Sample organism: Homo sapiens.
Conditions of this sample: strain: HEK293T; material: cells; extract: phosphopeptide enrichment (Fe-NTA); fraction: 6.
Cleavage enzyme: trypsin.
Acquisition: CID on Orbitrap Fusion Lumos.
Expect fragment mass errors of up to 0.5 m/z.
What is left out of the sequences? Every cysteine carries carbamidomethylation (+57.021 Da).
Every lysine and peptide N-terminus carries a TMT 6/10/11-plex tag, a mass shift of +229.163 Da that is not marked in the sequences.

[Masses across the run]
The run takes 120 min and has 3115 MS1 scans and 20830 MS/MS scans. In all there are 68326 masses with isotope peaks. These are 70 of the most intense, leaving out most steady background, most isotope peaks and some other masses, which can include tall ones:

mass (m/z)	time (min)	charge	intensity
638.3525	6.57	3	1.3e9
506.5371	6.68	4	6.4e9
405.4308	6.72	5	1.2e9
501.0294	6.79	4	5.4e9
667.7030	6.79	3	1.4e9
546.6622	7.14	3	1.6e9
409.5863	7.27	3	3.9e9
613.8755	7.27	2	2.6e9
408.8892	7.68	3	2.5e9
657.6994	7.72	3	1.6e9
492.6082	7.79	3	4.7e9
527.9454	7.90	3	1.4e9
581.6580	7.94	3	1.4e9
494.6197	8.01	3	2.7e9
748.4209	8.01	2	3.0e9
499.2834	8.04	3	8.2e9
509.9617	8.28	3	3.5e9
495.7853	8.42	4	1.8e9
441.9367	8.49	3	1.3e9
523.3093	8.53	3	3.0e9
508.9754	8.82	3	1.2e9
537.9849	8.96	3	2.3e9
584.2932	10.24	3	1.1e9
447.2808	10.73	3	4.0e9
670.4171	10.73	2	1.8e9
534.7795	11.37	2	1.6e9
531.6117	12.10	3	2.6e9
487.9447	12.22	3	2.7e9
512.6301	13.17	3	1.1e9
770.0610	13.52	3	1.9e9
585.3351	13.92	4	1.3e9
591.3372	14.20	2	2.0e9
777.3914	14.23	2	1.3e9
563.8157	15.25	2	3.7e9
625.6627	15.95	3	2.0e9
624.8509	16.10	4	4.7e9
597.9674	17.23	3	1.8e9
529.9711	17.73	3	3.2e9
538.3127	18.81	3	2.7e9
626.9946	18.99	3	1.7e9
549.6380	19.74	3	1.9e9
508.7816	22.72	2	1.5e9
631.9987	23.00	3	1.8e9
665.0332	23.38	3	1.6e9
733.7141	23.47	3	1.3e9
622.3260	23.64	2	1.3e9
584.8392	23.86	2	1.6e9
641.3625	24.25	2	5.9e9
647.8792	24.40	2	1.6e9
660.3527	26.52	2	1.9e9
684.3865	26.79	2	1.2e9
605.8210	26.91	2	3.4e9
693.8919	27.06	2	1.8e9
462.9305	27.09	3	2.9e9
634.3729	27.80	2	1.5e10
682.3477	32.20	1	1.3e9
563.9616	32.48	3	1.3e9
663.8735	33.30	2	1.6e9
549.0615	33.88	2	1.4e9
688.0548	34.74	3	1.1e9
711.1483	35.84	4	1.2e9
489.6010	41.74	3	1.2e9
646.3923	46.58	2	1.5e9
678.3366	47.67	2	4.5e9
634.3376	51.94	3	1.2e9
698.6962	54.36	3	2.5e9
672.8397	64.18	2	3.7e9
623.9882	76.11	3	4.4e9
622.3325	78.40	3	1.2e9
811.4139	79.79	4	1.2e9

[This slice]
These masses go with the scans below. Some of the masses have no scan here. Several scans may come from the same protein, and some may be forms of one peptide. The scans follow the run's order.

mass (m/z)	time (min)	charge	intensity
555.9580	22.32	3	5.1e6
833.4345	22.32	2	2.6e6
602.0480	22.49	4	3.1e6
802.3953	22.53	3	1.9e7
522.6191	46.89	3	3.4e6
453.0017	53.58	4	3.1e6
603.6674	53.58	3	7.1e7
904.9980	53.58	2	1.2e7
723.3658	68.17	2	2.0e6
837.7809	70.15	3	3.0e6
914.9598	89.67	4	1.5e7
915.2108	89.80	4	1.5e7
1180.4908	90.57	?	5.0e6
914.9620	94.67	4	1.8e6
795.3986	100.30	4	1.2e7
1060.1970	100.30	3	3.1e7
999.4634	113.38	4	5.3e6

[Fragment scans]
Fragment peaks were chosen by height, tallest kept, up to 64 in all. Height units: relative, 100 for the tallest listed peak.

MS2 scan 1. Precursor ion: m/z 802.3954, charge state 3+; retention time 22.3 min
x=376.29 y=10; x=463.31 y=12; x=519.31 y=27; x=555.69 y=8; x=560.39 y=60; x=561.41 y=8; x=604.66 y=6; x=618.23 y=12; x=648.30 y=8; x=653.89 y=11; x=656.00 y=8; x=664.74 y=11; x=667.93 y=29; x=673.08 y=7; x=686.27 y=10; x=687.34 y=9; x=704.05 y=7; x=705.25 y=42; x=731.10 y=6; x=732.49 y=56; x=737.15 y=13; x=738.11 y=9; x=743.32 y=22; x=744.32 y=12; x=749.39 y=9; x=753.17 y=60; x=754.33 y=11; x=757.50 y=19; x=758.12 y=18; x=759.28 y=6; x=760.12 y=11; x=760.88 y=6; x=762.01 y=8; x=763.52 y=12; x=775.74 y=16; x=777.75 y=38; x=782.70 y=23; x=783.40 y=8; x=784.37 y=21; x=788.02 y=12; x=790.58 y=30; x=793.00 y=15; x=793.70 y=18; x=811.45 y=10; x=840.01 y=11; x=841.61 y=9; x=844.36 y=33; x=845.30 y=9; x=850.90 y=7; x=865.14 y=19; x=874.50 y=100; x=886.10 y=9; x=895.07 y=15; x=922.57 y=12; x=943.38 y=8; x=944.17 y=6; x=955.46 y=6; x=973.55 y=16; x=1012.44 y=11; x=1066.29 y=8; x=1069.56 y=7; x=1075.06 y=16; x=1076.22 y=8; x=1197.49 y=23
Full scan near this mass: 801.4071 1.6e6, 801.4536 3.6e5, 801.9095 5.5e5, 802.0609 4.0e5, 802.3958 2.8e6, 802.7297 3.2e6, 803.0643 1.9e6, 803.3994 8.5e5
Identified fragments: y1 +K at 376.29; y2 +S at 463.31; y3 +P at 560.39; y5 +GS(ph) at 784.37; y9++ at 604.66; y14++ at 850.90; b3 +SSD at 519.31; b4 +V at 618.23; b5 +S at 705.25; b8 +PPL at 1012.44; b9 +G at 1069.56; b10 +Q at 1197.49; b11++ +H at 667.93; b12++ +E at 732.49; b14++ +TG at 811.45; b15++ +G at 840.01; y5-H3PO4 at 686.27; y6-H3PO4 at 743.32; y7-H3PO4 at 844.36; y8-H3PO4 at 973.55; y11-H3PO4++ at 648.30; b16-H3PO4++ at 874.50; y3 isotope at 561.41; y6-H3PO4 isotope at 744.32; y7-H3PO4 isotope at 845.30
Top hit: SSDVSPPLGQHETGGS(ph)PSK
Confidence in the match: very strong, 99%
Other possibilities: nothing close

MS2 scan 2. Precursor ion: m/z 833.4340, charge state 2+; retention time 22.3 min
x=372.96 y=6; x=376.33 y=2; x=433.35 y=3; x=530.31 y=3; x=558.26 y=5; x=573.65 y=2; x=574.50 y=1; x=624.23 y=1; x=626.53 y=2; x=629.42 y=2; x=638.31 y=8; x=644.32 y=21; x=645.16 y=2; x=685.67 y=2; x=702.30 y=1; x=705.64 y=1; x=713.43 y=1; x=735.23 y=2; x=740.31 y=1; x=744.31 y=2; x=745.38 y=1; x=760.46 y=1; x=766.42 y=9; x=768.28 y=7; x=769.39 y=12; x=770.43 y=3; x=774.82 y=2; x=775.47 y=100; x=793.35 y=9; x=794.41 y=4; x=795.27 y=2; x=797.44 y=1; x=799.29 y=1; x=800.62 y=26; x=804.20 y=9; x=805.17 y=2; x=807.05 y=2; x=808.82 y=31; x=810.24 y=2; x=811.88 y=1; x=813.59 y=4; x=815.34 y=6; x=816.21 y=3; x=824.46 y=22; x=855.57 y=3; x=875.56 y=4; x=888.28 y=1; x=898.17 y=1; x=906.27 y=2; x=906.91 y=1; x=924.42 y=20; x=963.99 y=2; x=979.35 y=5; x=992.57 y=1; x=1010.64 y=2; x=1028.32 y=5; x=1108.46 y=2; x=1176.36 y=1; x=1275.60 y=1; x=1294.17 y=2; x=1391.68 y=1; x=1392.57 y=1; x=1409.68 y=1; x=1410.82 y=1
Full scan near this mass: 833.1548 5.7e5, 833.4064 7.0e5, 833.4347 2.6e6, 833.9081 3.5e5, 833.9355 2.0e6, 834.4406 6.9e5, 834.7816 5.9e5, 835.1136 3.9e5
Identified fragments: y2 +GK at 433.35; y4 +PN at 644.32; y8 at 1108.46; b4 at 558.26; b6 +PL at 768.28; b7 +S at 855.57; y5-H3PO4 at 713.43; y5-H2O at 793.35; y6-H3PO4 at 800.62; y8-H3PO4 at 1010.64; b8-H3PO4 at 924.42; parent-H2O++ at 824.46; y4 isotope at 645.16
Top hit: SGPSPLSS(ph)PNGK
Confidence in the match: very strong, 99%
Other possibilities: nothing close

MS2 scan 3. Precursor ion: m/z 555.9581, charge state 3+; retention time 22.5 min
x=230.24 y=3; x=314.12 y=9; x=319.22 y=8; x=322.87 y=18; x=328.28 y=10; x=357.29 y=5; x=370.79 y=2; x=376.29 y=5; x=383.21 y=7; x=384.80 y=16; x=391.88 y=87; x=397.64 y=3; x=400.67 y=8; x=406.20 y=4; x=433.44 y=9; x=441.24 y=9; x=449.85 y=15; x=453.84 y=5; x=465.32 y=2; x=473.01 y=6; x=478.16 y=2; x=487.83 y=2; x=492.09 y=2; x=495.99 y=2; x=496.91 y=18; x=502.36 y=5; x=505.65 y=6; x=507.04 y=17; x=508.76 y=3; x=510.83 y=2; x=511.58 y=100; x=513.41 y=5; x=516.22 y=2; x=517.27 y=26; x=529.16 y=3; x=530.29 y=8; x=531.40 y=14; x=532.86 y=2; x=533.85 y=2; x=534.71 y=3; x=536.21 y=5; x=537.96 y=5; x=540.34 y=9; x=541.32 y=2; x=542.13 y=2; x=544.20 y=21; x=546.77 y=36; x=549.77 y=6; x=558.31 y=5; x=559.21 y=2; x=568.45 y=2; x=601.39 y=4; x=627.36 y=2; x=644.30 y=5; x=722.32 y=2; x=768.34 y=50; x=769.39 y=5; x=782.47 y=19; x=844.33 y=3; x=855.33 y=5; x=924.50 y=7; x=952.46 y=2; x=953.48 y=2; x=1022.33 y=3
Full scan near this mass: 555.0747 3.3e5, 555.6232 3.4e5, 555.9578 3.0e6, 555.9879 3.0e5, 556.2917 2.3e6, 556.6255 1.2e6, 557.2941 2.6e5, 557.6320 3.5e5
The same neutral mass as scan 2, at another charge and at about the same time. Shared peaks include that scan's b4, b6, b7, y2 and y4.
Identified fragments: y1 +K at 376.29; y2 +G at 433.44; y4 +PN at 644.30; y4++ at 322.87; y6++ +SS(ph) at 449.85; b4 at 558.31; b5++ +P at 328.28; b6 +L at 768.34; b6++ at 384.80; b7 +S at 855.33; b8 +S(ph) at 1022.33; y6-H3PO4++ at 400.67; b4-H2O at 540.34; b8-H3PO4 at 924.50; b8++ or b9-H3PO4++ at 511.58; y3-NH3 or a4 at 530.29; b4-H2O isotope at 541.32; b4 isotope at 559.21; b6 isotope at 769.39
Top hit: SGPSPLSS(ph)PNGK
Confidence in the match: very strong, 99%
Other possibilities: nothing close

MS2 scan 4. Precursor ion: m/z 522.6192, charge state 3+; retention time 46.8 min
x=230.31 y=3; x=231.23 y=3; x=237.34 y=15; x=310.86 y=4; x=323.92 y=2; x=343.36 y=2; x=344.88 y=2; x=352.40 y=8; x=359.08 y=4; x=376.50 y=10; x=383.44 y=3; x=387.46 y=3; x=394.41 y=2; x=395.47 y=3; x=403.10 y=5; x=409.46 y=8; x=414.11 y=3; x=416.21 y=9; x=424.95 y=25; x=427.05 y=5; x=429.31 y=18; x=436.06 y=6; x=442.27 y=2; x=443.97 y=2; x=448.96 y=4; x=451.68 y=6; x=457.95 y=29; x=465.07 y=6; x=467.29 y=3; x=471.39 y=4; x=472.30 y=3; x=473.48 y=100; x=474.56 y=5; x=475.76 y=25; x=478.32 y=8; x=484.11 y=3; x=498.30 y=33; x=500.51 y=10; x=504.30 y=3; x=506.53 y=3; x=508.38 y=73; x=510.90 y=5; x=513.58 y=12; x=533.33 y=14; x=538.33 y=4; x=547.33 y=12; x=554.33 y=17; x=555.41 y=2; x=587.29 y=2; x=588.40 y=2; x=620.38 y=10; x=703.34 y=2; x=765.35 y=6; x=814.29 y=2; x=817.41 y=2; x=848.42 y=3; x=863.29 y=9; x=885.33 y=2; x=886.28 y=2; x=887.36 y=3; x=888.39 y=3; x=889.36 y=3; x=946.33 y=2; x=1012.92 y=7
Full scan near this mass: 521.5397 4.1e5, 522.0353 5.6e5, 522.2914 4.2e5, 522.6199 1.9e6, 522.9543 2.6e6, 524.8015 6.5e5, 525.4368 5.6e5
Identified fragments: no assignments
Top hit: none found

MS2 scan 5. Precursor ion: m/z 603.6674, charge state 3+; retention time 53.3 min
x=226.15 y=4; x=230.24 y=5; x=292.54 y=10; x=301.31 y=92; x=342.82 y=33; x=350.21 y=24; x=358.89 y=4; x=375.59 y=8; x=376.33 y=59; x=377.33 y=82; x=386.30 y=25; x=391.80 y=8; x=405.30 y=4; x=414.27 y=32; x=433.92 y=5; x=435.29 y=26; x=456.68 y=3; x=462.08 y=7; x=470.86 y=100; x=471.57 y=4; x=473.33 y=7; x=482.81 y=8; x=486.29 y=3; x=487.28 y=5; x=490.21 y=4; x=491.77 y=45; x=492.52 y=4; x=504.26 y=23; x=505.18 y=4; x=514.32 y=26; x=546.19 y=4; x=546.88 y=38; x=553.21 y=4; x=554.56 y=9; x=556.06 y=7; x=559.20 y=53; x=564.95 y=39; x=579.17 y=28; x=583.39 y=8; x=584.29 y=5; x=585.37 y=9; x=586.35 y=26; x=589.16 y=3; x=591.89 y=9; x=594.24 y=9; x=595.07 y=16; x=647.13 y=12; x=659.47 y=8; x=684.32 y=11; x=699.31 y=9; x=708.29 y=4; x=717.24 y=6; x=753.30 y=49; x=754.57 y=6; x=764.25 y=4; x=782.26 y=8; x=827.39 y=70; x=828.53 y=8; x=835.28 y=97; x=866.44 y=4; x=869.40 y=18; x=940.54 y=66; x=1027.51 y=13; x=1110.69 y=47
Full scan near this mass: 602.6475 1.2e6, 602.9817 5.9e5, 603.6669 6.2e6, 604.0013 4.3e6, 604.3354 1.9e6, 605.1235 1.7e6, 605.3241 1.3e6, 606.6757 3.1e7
Identified fragments: y1 +K at 376.33; y2 +Q at 504.26; y4 +T(ph)P at 782.26; y4++ at 391.80; y5 +S at 869.40; y5++ at 435.29; y6++ +L at 491.77; y7 +Q at 1110.69; b4 at 586.35; b5 +L at 699.31; b5++ at 350.21; b6 +Q at 827.39; b6++ at 414.27; b7 +L at 940.54; b7++ at 470.86; b8 +S at 1027.51; b8++ at 514.32; b11++ +T(ph)PQ at 717.24; y2-H2O at 486.29; y2-NH3 at 487.28; y3-H2O at 583.39; y4-H3PO4 at 684.32; y4-H3PO4++ at 342.82; y5-H3PO4++ at 386.30; b6-H2O++ at 405.30; b11-H2O++ at 708.29; a1 or y3++ at 301.31; y2 isotope at 505.18; b6 isotope at 828.53
Top hit: VAADLQLST(ph)PQK
Confidence in the match: very strong, 99%
Other possibilities: nothing close

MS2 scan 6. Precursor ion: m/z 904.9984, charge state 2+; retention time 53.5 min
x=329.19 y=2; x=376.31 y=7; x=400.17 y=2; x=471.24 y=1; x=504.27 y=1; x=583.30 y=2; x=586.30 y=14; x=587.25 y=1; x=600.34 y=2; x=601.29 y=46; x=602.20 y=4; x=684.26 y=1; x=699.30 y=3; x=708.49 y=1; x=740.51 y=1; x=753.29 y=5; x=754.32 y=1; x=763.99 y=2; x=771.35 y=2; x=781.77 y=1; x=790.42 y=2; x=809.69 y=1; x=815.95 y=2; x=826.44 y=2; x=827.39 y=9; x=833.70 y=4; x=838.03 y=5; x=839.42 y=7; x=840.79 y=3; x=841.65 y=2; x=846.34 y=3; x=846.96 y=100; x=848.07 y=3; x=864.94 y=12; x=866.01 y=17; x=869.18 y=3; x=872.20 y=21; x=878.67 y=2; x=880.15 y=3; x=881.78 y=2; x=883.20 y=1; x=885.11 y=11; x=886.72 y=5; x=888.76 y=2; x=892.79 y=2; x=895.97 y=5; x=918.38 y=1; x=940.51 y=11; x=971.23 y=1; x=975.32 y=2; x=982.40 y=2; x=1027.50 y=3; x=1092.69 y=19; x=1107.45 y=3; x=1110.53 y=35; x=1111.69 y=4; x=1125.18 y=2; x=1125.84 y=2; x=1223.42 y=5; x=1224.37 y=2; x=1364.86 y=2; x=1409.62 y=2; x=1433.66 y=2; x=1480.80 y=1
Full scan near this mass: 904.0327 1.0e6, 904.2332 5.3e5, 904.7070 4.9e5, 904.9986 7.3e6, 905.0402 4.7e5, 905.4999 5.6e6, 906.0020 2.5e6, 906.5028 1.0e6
The same neutral mass as scan 5, in a different charge state and at about the same time. Recurring here: that scan's b4, b5, b6, b7, b8, y1, y2 and y7.
Identified fragments: y1 +K at 376.31; y2 +Q at 504.27; y3 +P at 601.29; y7 at 1110.53; b1 +V at 329.19; b4 +AAD at 586.30; b5 +L at 699.30; b6 +Q at 827.39; b7 +L at 940.51; b8 +S at 1027.50; b11 +T(ph)PQ at 1433.66; y5-H3PO4 at 771.35; parent-H2O++ at 895.97; b4 isotope at 587.25; y3 isotope at 602.20; y7 isotope at 1111.69
Top hit: VAADLQLST(ph)PQK
Confidence in the match: strong, 85%
Other possibilities: VAADLQLS(ph)TPQK [very weak, 15%]

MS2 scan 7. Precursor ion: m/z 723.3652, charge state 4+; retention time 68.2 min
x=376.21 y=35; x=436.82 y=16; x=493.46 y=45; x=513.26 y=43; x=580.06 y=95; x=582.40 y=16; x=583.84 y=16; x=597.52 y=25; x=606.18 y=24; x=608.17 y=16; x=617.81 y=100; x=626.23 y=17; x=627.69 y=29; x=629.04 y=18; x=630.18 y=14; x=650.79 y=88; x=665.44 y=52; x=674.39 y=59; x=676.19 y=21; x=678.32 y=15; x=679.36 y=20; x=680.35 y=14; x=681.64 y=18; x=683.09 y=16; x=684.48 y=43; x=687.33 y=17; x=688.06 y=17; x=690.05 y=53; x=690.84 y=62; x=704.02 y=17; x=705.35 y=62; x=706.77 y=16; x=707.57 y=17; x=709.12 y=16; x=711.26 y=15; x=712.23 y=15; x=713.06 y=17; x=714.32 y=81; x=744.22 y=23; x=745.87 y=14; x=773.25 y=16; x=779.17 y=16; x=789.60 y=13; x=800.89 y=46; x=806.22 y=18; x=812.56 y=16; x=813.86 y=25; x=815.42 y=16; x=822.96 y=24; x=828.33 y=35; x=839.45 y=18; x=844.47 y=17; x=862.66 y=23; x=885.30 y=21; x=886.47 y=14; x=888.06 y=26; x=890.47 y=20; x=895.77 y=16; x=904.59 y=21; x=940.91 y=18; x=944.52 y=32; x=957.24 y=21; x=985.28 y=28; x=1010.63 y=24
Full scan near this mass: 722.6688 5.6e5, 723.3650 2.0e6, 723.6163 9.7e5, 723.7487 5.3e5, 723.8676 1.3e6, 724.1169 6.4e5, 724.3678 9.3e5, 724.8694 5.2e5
Identified fragments: y1 +K at 376.21; y2 +H at 513.26; y3 +L at 626.23; y4 +F at 773.25; y6 +PD at 985.28; b9++ at 714.32; b11++ +LD at 828.33; b4-H3PO4++ at 436.82; b9-H3PO4++ at 665.44; b9-H2O++ at 705.35; b12-H3PO4++ at 822.96; b13-H3PO4++ at 904.59; b15-H3PO4++ at 1010.63
Top hit: KESS(ph)VGGEDLDSYPDFLHK
Confidence in the match: weak, 55%
Other possibilities: KES(ph)SVGGEDLDSYPDFLHK [weak, 45%]

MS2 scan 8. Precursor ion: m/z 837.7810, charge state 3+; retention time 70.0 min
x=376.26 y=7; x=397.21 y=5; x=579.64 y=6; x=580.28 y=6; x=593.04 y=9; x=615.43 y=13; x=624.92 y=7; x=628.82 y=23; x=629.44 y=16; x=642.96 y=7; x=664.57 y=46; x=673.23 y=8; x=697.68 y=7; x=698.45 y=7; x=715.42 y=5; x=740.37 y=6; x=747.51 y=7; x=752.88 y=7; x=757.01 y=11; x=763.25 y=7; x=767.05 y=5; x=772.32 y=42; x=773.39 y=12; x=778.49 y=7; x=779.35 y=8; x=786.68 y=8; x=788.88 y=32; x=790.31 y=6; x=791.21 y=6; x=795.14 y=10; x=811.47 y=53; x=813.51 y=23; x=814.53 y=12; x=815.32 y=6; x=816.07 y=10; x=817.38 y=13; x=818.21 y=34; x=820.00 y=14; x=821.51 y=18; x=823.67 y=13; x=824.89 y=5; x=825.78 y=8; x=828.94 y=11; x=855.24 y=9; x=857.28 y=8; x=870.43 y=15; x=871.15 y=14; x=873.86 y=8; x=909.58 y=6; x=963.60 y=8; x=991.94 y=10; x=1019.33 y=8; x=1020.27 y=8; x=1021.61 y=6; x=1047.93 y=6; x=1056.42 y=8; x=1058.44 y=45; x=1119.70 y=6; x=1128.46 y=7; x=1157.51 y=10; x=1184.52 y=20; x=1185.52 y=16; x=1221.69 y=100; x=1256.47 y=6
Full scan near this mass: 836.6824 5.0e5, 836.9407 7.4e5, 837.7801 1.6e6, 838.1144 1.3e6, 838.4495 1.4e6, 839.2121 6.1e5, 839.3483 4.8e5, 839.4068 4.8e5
Identified fragments: y7 at 772.32; y11 at 1184.52; y11++ at 593.04; b7 at 1058.44; b8 +V at 1157.51; b9 +V at 1256.47; b10++ +A at 664.57; y16-H3PO4++ at 817.38; y16-H2O++ at 857.28; b10-H3PO4++ at 615.43; b14-H3PO4++ at 821.51; b9++ or y12++ at 628.82; b14++ or b15-H3PO4++ at 870.43; y7 isotope at 773.39; y11 isotope at 1185.52
Top hit: SPLRPT(ph)PVVAPSEVPAGFPQR
Confidence in the match: moderate, 70%
Other possibilities: S(ph)PLRPTPVVAPSEVPAGFPQR [very weak, 20%]

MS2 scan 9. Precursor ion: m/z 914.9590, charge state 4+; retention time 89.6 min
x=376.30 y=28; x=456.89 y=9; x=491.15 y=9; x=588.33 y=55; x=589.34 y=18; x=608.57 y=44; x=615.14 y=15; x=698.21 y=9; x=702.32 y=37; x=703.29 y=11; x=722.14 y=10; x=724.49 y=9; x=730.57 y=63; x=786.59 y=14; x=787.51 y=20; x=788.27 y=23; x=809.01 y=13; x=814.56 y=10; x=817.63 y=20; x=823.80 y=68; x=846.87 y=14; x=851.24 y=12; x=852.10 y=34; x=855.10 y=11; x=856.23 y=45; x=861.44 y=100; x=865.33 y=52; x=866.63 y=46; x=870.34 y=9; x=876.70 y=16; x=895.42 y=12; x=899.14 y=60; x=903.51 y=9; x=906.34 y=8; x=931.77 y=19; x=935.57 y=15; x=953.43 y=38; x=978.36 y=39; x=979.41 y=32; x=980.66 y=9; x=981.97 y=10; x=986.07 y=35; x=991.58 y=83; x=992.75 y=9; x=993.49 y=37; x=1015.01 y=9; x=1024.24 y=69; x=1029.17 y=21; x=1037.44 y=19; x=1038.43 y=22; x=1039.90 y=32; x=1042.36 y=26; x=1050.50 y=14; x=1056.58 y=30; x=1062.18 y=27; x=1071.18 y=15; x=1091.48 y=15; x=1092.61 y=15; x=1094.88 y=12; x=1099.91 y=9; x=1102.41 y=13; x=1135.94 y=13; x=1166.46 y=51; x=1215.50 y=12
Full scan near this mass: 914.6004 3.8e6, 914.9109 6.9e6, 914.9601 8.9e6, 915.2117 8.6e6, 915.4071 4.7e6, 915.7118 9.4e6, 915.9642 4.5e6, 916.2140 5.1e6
Identified fragments: y1 +K at 376.30; y2 +D at 491.15; y3 +P at 588.33; y4 +N at 702.32; y5 +Y at 865.33; y7 +LI at 1091.48; y16++ at 1099.91; b4++ at 456.89; b7++ +STD at 608.57; b9++ +ED at 730.57; b18+++ at 856.23; b21+++ +LIY at 986.07; b17-H3PO4++ at 1166.46; b4-NH3 or y13++ at 895.42; y6 or y14++ at 978.36; b7 or b17++ at 1215.50; y3 isotope at 589.34; y4 isotope at 703.29
Top hit: VKPESTDEDLES(ph)VDAFQHLIYNPDK
Confidence in the match: very strong, 98%
Other possibilities: nothing close

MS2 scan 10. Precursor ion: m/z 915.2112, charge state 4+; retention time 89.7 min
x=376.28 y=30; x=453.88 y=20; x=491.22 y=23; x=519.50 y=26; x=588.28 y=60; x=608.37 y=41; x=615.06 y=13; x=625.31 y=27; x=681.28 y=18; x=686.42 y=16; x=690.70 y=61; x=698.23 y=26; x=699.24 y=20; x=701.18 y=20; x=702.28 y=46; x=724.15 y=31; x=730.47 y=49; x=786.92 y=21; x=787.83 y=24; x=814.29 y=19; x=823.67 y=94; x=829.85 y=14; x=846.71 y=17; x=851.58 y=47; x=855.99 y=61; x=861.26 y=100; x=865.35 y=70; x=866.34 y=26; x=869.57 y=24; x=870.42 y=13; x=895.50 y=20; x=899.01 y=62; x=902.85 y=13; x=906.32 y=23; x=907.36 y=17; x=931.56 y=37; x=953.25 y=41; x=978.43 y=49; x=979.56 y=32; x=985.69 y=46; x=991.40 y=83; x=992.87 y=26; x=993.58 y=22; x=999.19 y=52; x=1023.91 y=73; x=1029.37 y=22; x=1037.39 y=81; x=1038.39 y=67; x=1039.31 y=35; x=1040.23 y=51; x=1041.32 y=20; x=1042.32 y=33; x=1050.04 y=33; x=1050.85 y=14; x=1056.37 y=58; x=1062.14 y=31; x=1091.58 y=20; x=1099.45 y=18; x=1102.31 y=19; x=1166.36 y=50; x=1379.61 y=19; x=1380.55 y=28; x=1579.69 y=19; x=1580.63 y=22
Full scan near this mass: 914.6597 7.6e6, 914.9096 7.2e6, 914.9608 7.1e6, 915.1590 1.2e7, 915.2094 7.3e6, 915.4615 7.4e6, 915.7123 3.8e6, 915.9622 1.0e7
Identified fragments: y1 +K at 376.28; y2 +D at 491.22; y3 +P at 588.28; y4 +N at 702.28; y5 +Y at 865.35; y6 +I at 978.43; y7 +L at 1091.58; y11++ at 787.83; y16++ at 1099.45; b2 +VK at 686.42; b7++ at 608.37; b9++ +ED at 730.47; b10++ +L at 786.92; b11++ +E at 851.58; b18+++ at 855.99; b20+++ +LI at 931.56; b23+++ +YNP at 1056.37; b14-H3PO4++ at 992.87; b16-H3PO4++ at 1102.31; y23+++ or b22-H3PO4+++ at 991.40; y5 isotope at 866.34; y6 isotope at 979.56
Top hit: VKPESTDEDLES(ph)VDAFQHLIYNPDK as its M+1 isotope
Confidence in the match: very strong, 98%
Other possibilities: nothing close

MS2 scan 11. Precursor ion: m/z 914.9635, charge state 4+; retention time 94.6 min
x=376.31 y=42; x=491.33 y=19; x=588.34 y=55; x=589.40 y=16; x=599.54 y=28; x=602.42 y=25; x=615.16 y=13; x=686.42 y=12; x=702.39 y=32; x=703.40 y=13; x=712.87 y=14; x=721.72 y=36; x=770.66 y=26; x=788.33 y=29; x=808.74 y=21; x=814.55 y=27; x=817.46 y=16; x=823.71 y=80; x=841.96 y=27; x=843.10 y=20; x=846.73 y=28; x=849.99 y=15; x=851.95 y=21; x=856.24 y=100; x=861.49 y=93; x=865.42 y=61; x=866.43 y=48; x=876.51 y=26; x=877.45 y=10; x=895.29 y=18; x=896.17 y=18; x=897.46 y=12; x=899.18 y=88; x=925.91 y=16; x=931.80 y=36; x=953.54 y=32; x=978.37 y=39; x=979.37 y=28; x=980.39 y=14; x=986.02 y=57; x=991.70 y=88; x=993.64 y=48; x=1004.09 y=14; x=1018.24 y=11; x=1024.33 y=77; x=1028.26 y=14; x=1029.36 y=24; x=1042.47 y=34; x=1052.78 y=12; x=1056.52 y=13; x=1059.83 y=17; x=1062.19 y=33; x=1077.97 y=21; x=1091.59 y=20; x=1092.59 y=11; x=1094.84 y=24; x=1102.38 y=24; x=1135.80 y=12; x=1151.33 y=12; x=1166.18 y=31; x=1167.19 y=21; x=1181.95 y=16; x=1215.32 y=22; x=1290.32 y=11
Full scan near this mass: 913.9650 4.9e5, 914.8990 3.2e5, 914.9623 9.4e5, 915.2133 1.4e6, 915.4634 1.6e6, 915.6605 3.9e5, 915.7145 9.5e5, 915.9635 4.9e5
Same precursor as scan 9, but 5 min later. A modification may sit on another residue here, which would move the fragments between the two sites. Recurring here: scan 9's b18+++, b21+++, y1, y2, y3, y4, y5 and y7.
Identified fragments: y1 +K at 376.31; y2 +D at 491.33; y3 +P at 588.34; y4 +N at 702.39; y5 +Y at 865.42; y6 +I at 978.37; y7 +L at 1091.59; y13++ at 895.29; y16++ +LES at 1059.83; b2 +VK at 686.42; b8++ at 712.87; b9++ +D at 770.66; b14++ at 1042.47; b15++ +A at 1077.97; b16++ +F at 1151.33; b17++ +Q at 1215.32; b18+++ +H at 856.24; b20+++ +LI at 931.80; b21+++ +Y at 986.02; b23+++ +NP at 1056.52; b24+++ +D at 1094.84; b7-H3PO4++ at 599.54; b17-H3PO4++ at 1166.18; b18-H3PO4+++ at 823.71; b24-H3PO4+++ at 1062.19; y18+++ or y11++ at 788.33; y3 isotope at 589.40; y4 isotope at 703.40; y6 isotope at 979.37; y7 isotope at 1092.59
Top hit: VKPES(ph)TDEDLESVDAFQHLIYNPDK
Confidence in the match: weak, 60%
Other possibilities: VKPEST(ph)DEDLESVDAFQHLIYNPDK [very weak, 35%]

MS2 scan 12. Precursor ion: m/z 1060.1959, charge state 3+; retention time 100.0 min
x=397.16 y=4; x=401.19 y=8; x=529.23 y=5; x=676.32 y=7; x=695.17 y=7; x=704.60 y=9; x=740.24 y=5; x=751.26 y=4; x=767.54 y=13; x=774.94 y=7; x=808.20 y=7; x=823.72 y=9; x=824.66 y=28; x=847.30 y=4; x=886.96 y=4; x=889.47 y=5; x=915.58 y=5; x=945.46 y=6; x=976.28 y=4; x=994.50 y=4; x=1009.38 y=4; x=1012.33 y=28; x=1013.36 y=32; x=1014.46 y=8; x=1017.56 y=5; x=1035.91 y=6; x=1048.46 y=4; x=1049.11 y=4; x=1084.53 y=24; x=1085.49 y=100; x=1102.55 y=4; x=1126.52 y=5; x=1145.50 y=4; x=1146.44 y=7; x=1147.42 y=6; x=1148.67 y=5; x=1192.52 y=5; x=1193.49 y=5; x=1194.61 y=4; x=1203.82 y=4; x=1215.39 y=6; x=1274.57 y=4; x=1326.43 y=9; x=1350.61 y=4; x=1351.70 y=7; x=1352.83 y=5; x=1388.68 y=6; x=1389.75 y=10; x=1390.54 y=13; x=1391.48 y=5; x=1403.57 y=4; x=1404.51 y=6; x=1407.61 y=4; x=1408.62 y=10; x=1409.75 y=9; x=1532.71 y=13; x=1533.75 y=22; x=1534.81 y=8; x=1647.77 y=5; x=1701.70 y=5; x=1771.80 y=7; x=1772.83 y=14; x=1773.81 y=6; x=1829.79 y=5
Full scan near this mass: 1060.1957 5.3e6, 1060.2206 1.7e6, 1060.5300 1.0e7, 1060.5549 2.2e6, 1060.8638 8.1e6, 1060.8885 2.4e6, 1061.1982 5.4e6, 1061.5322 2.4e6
Identified fragments: y3 +PER at 401.19; y4 +Q at 529.23; y8 at 1012.33; y11 +PQL at 1350.61; y12 +G at 1407.61; y12++ at 704.60; y15++ +PAA at 823.72; b5 at 751.26; b6 +G at 808.20; b8 +PA at 976.28; b10 +GL at 1146.44; b12 +GA at 1274.57; b13 +E at 1403.57; b17 at 1771.80; b21++ at 1084.53; y8-H2O at 994.50; y12-NH3 at 1390.54; b10-H3PO4 at 1048.46; b14 or y14-NH3 at 1532.71; b10 isotope at 1147.42; y12-NH3 isotope at 1391.48
Top hit: GSS(ph)PLGPAGLGAEEPAAGPQLPSWLQPER
Confidence in the match: moderate, 80%
Other possibilities: GS(ph)SPLGPAGLGAEEPAAGPQLPSWLQPER [very weak, 20%]

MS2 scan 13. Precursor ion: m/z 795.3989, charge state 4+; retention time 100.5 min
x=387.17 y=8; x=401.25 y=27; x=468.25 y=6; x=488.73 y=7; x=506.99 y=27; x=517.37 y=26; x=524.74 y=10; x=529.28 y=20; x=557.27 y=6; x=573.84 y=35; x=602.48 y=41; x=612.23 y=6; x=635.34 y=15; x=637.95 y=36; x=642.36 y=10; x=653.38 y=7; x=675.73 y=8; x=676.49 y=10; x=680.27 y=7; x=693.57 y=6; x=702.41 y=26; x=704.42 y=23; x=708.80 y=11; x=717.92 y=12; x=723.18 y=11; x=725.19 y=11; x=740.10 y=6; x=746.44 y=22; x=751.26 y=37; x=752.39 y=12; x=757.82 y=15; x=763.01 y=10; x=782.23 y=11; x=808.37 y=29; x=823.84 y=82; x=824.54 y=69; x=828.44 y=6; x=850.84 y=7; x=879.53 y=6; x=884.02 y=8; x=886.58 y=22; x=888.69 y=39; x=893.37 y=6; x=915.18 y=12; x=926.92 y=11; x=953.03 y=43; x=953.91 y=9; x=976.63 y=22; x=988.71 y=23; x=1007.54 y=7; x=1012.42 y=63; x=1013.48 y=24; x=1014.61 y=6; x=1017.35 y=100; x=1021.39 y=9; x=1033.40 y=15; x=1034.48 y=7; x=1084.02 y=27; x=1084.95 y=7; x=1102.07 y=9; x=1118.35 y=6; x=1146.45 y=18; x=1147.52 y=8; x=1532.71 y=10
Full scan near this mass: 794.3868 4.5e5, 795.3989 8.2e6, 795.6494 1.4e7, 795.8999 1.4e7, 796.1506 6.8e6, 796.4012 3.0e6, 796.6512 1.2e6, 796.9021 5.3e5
Identified fragments: y3 +PER at 401.25; y4 +Q at 529.28; y5 +L at 642.36; y6 +W at 828.44; y8 +PS at 1012.42; y8++ at 506.99; y11++ +PQL at 675.73; y12++ +G at 704.42; y13++ +A at 740.10; y15++ +PA at 823.84; y16++ +E at 888.69; y17++ +E at 953.03; y18++ +A at 988.71; y19++ +G at 1017.35; y21++ +GL at 1102.07; b5 at 751.26; b6 +G at 808.37; b8 +PA at 976.63; b8++ at 488.73; b9 +G at 1033.40; b9++ at 517.37; b10 +L at 1146.45; b10++ at 573.84; b11++ +G at 602.48; b13++ +AE at 702.41; b14 +E at 1532.71; b16++ +PA at 850.84; b17++ +A at 886.58; y16-H2O++ at 879.53; b5-H3PO4 at 653.38; b9-H3PO4++ at 468.25; b14-H3PO4++ at 717.92; b14-H2O++ at 757.82; b4 or b12++ at 637.95; b18++ or y7 at 915.18; b21++ or b22-H3PO4++ at 1084.02; b5 isotope at 752.39; y8 isotope at 1013.48; b9 isotope at 1034.48; b10 isotope at 1147.52
Top hit: GSS(ph)PLGPAGLGAEEPAAGPQLPSWLQPER
Confidence in the match: moderate, 80%
Other possibilities: GS(ph)SPLGPAGLGAEEPAAGPQLPSWLQPER [very weak, 20%]

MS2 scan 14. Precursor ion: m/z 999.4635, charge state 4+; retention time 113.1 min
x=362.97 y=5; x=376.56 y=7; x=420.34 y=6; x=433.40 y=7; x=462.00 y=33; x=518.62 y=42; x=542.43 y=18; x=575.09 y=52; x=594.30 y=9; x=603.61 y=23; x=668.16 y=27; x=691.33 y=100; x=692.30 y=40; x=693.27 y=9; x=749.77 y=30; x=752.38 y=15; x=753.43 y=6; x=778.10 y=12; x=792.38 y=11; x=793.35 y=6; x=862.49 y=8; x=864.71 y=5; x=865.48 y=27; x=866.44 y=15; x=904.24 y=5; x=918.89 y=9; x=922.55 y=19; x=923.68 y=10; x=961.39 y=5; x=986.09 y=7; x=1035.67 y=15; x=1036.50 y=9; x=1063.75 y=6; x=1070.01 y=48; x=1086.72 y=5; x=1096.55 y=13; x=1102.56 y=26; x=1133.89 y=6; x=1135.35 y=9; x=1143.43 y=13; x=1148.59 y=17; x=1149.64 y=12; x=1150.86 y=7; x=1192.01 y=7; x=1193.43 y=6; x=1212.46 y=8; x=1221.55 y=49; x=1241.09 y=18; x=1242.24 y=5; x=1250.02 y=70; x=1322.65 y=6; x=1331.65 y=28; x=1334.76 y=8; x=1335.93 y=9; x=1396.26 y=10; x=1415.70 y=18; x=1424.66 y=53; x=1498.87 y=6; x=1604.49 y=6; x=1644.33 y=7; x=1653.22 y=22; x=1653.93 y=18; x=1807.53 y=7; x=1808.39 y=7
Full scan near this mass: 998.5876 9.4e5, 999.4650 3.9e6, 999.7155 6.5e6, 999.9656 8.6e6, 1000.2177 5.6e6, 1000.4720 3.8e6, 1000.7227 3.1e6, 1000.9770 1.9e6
Identified fragments: y5 at 594.30; y6 +P at 691.33; y7 +T at 792.38; y18++ at 1135.35; b3 +VVN at 542.43; b5 +PL at 752.38; b6 +I at 865.48; b6++ at 433.40; b7 +G at 922.55; b7++ at 462.00; b8 +L at 1035.67; b9 +L at 1148.59; b9++ at 575.09; b11 +GE at 1334.76; b13++ +YG at 778.10; b18++ at 1086.72; b27++ at 1653.22; y19-H3PO4++ at 1143.43; y20-NH3++ or y20-H2O++ at 1212.46; y6 isotope at 692.30; b5 isotope at 753.43; y7 isotope at 793.35; b6 isotope at 866.44; b7 isotope at 923.68; b8 isotope at 1036.50; b9 isotope at 1149.64
Top hit: VVNPLIGLLGEYGGDS(ph)DYEEEEEEEQTPPPQPR
Confidence in the match: weak, 45%
Other possibilities: VVNPLIGLLGEYGGDSDY(ph)EEEEEEEQTPPPQPR [very weak, 20%]; VVNPLIGLLGEYGGDSDYEEEEEEEQT(ph)PPPQPR [very weak, 20%]

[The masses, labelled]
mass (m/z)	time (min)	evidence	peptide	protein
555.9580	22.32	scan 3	SGPSPLSS(ph)PNGK	ANKRD17
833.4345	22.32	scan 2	SGPSPLSS(ph)PNGK	ANKRD17
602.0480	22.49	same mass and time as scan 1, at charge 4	SSDVSPPLGQHETGGS(ph)PSK	NEK1
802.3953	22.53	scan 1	SSDVSPPLGQHETGGS(ph)PSK	NEK1
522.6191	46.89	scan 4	unassigned	-
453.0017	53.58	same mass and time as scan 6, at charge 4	VAADLQLST(ph)PQK (site uncertain)	ZNF644
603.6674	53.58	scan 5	VAADLQLST(ph)PQK	ZNF644
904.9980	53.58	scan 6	VAADLQLST(ph)PQK (site uncertain)	ZNF644
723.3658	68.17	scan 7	KESS(ph)VGGEDLDSYPDFLHK (site uncertain)	ZNF644
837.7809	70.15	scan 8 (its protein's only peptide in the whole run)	SPLRPT(ph)PVVAPSEVPAGFPQR (site uncertain)	HLX (rests on one peptide)
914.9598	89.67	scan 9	VKPESTDEDLES(ph)VDAFQHLIYNPDK	ZNF644
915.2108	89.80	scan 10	VKPESTDEDLES(ph)VDAFQHLIYNPDK as its M+1 isotope	ZNF644
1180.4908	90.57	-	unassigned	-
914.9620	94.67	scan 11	VKPES(ph)TDEDLESVDAFQHLIYNPDK (site uncertain)	ZNF644
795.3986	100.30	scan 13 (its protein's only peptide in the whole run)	GSS(ph)PLGPAGLGAEEPAAGPQLPSWLQPER (site uncertain)	OIP5 (rests on one peptide)
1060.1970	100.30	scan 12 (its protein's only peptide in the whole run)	GSS(ph)PLGPAGLGAEEPAAGPQLPSWLQPER (site uncertain)	OIP5 (rests on one peptide)
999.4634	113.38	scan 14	VVNPLIGLLGEYGGDS(ph)DYEEEEEEEQTPPPQPR (site uncertain)	RBM6

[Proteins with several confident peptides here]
- Scans 5, 6, 7, 9, 10 and 11: 3 peptides of Zinc finger protein 644 (ZNF644, Q9H582). These scans cover residues 157-168, 345-369 and 817-835 of its 1327 residues.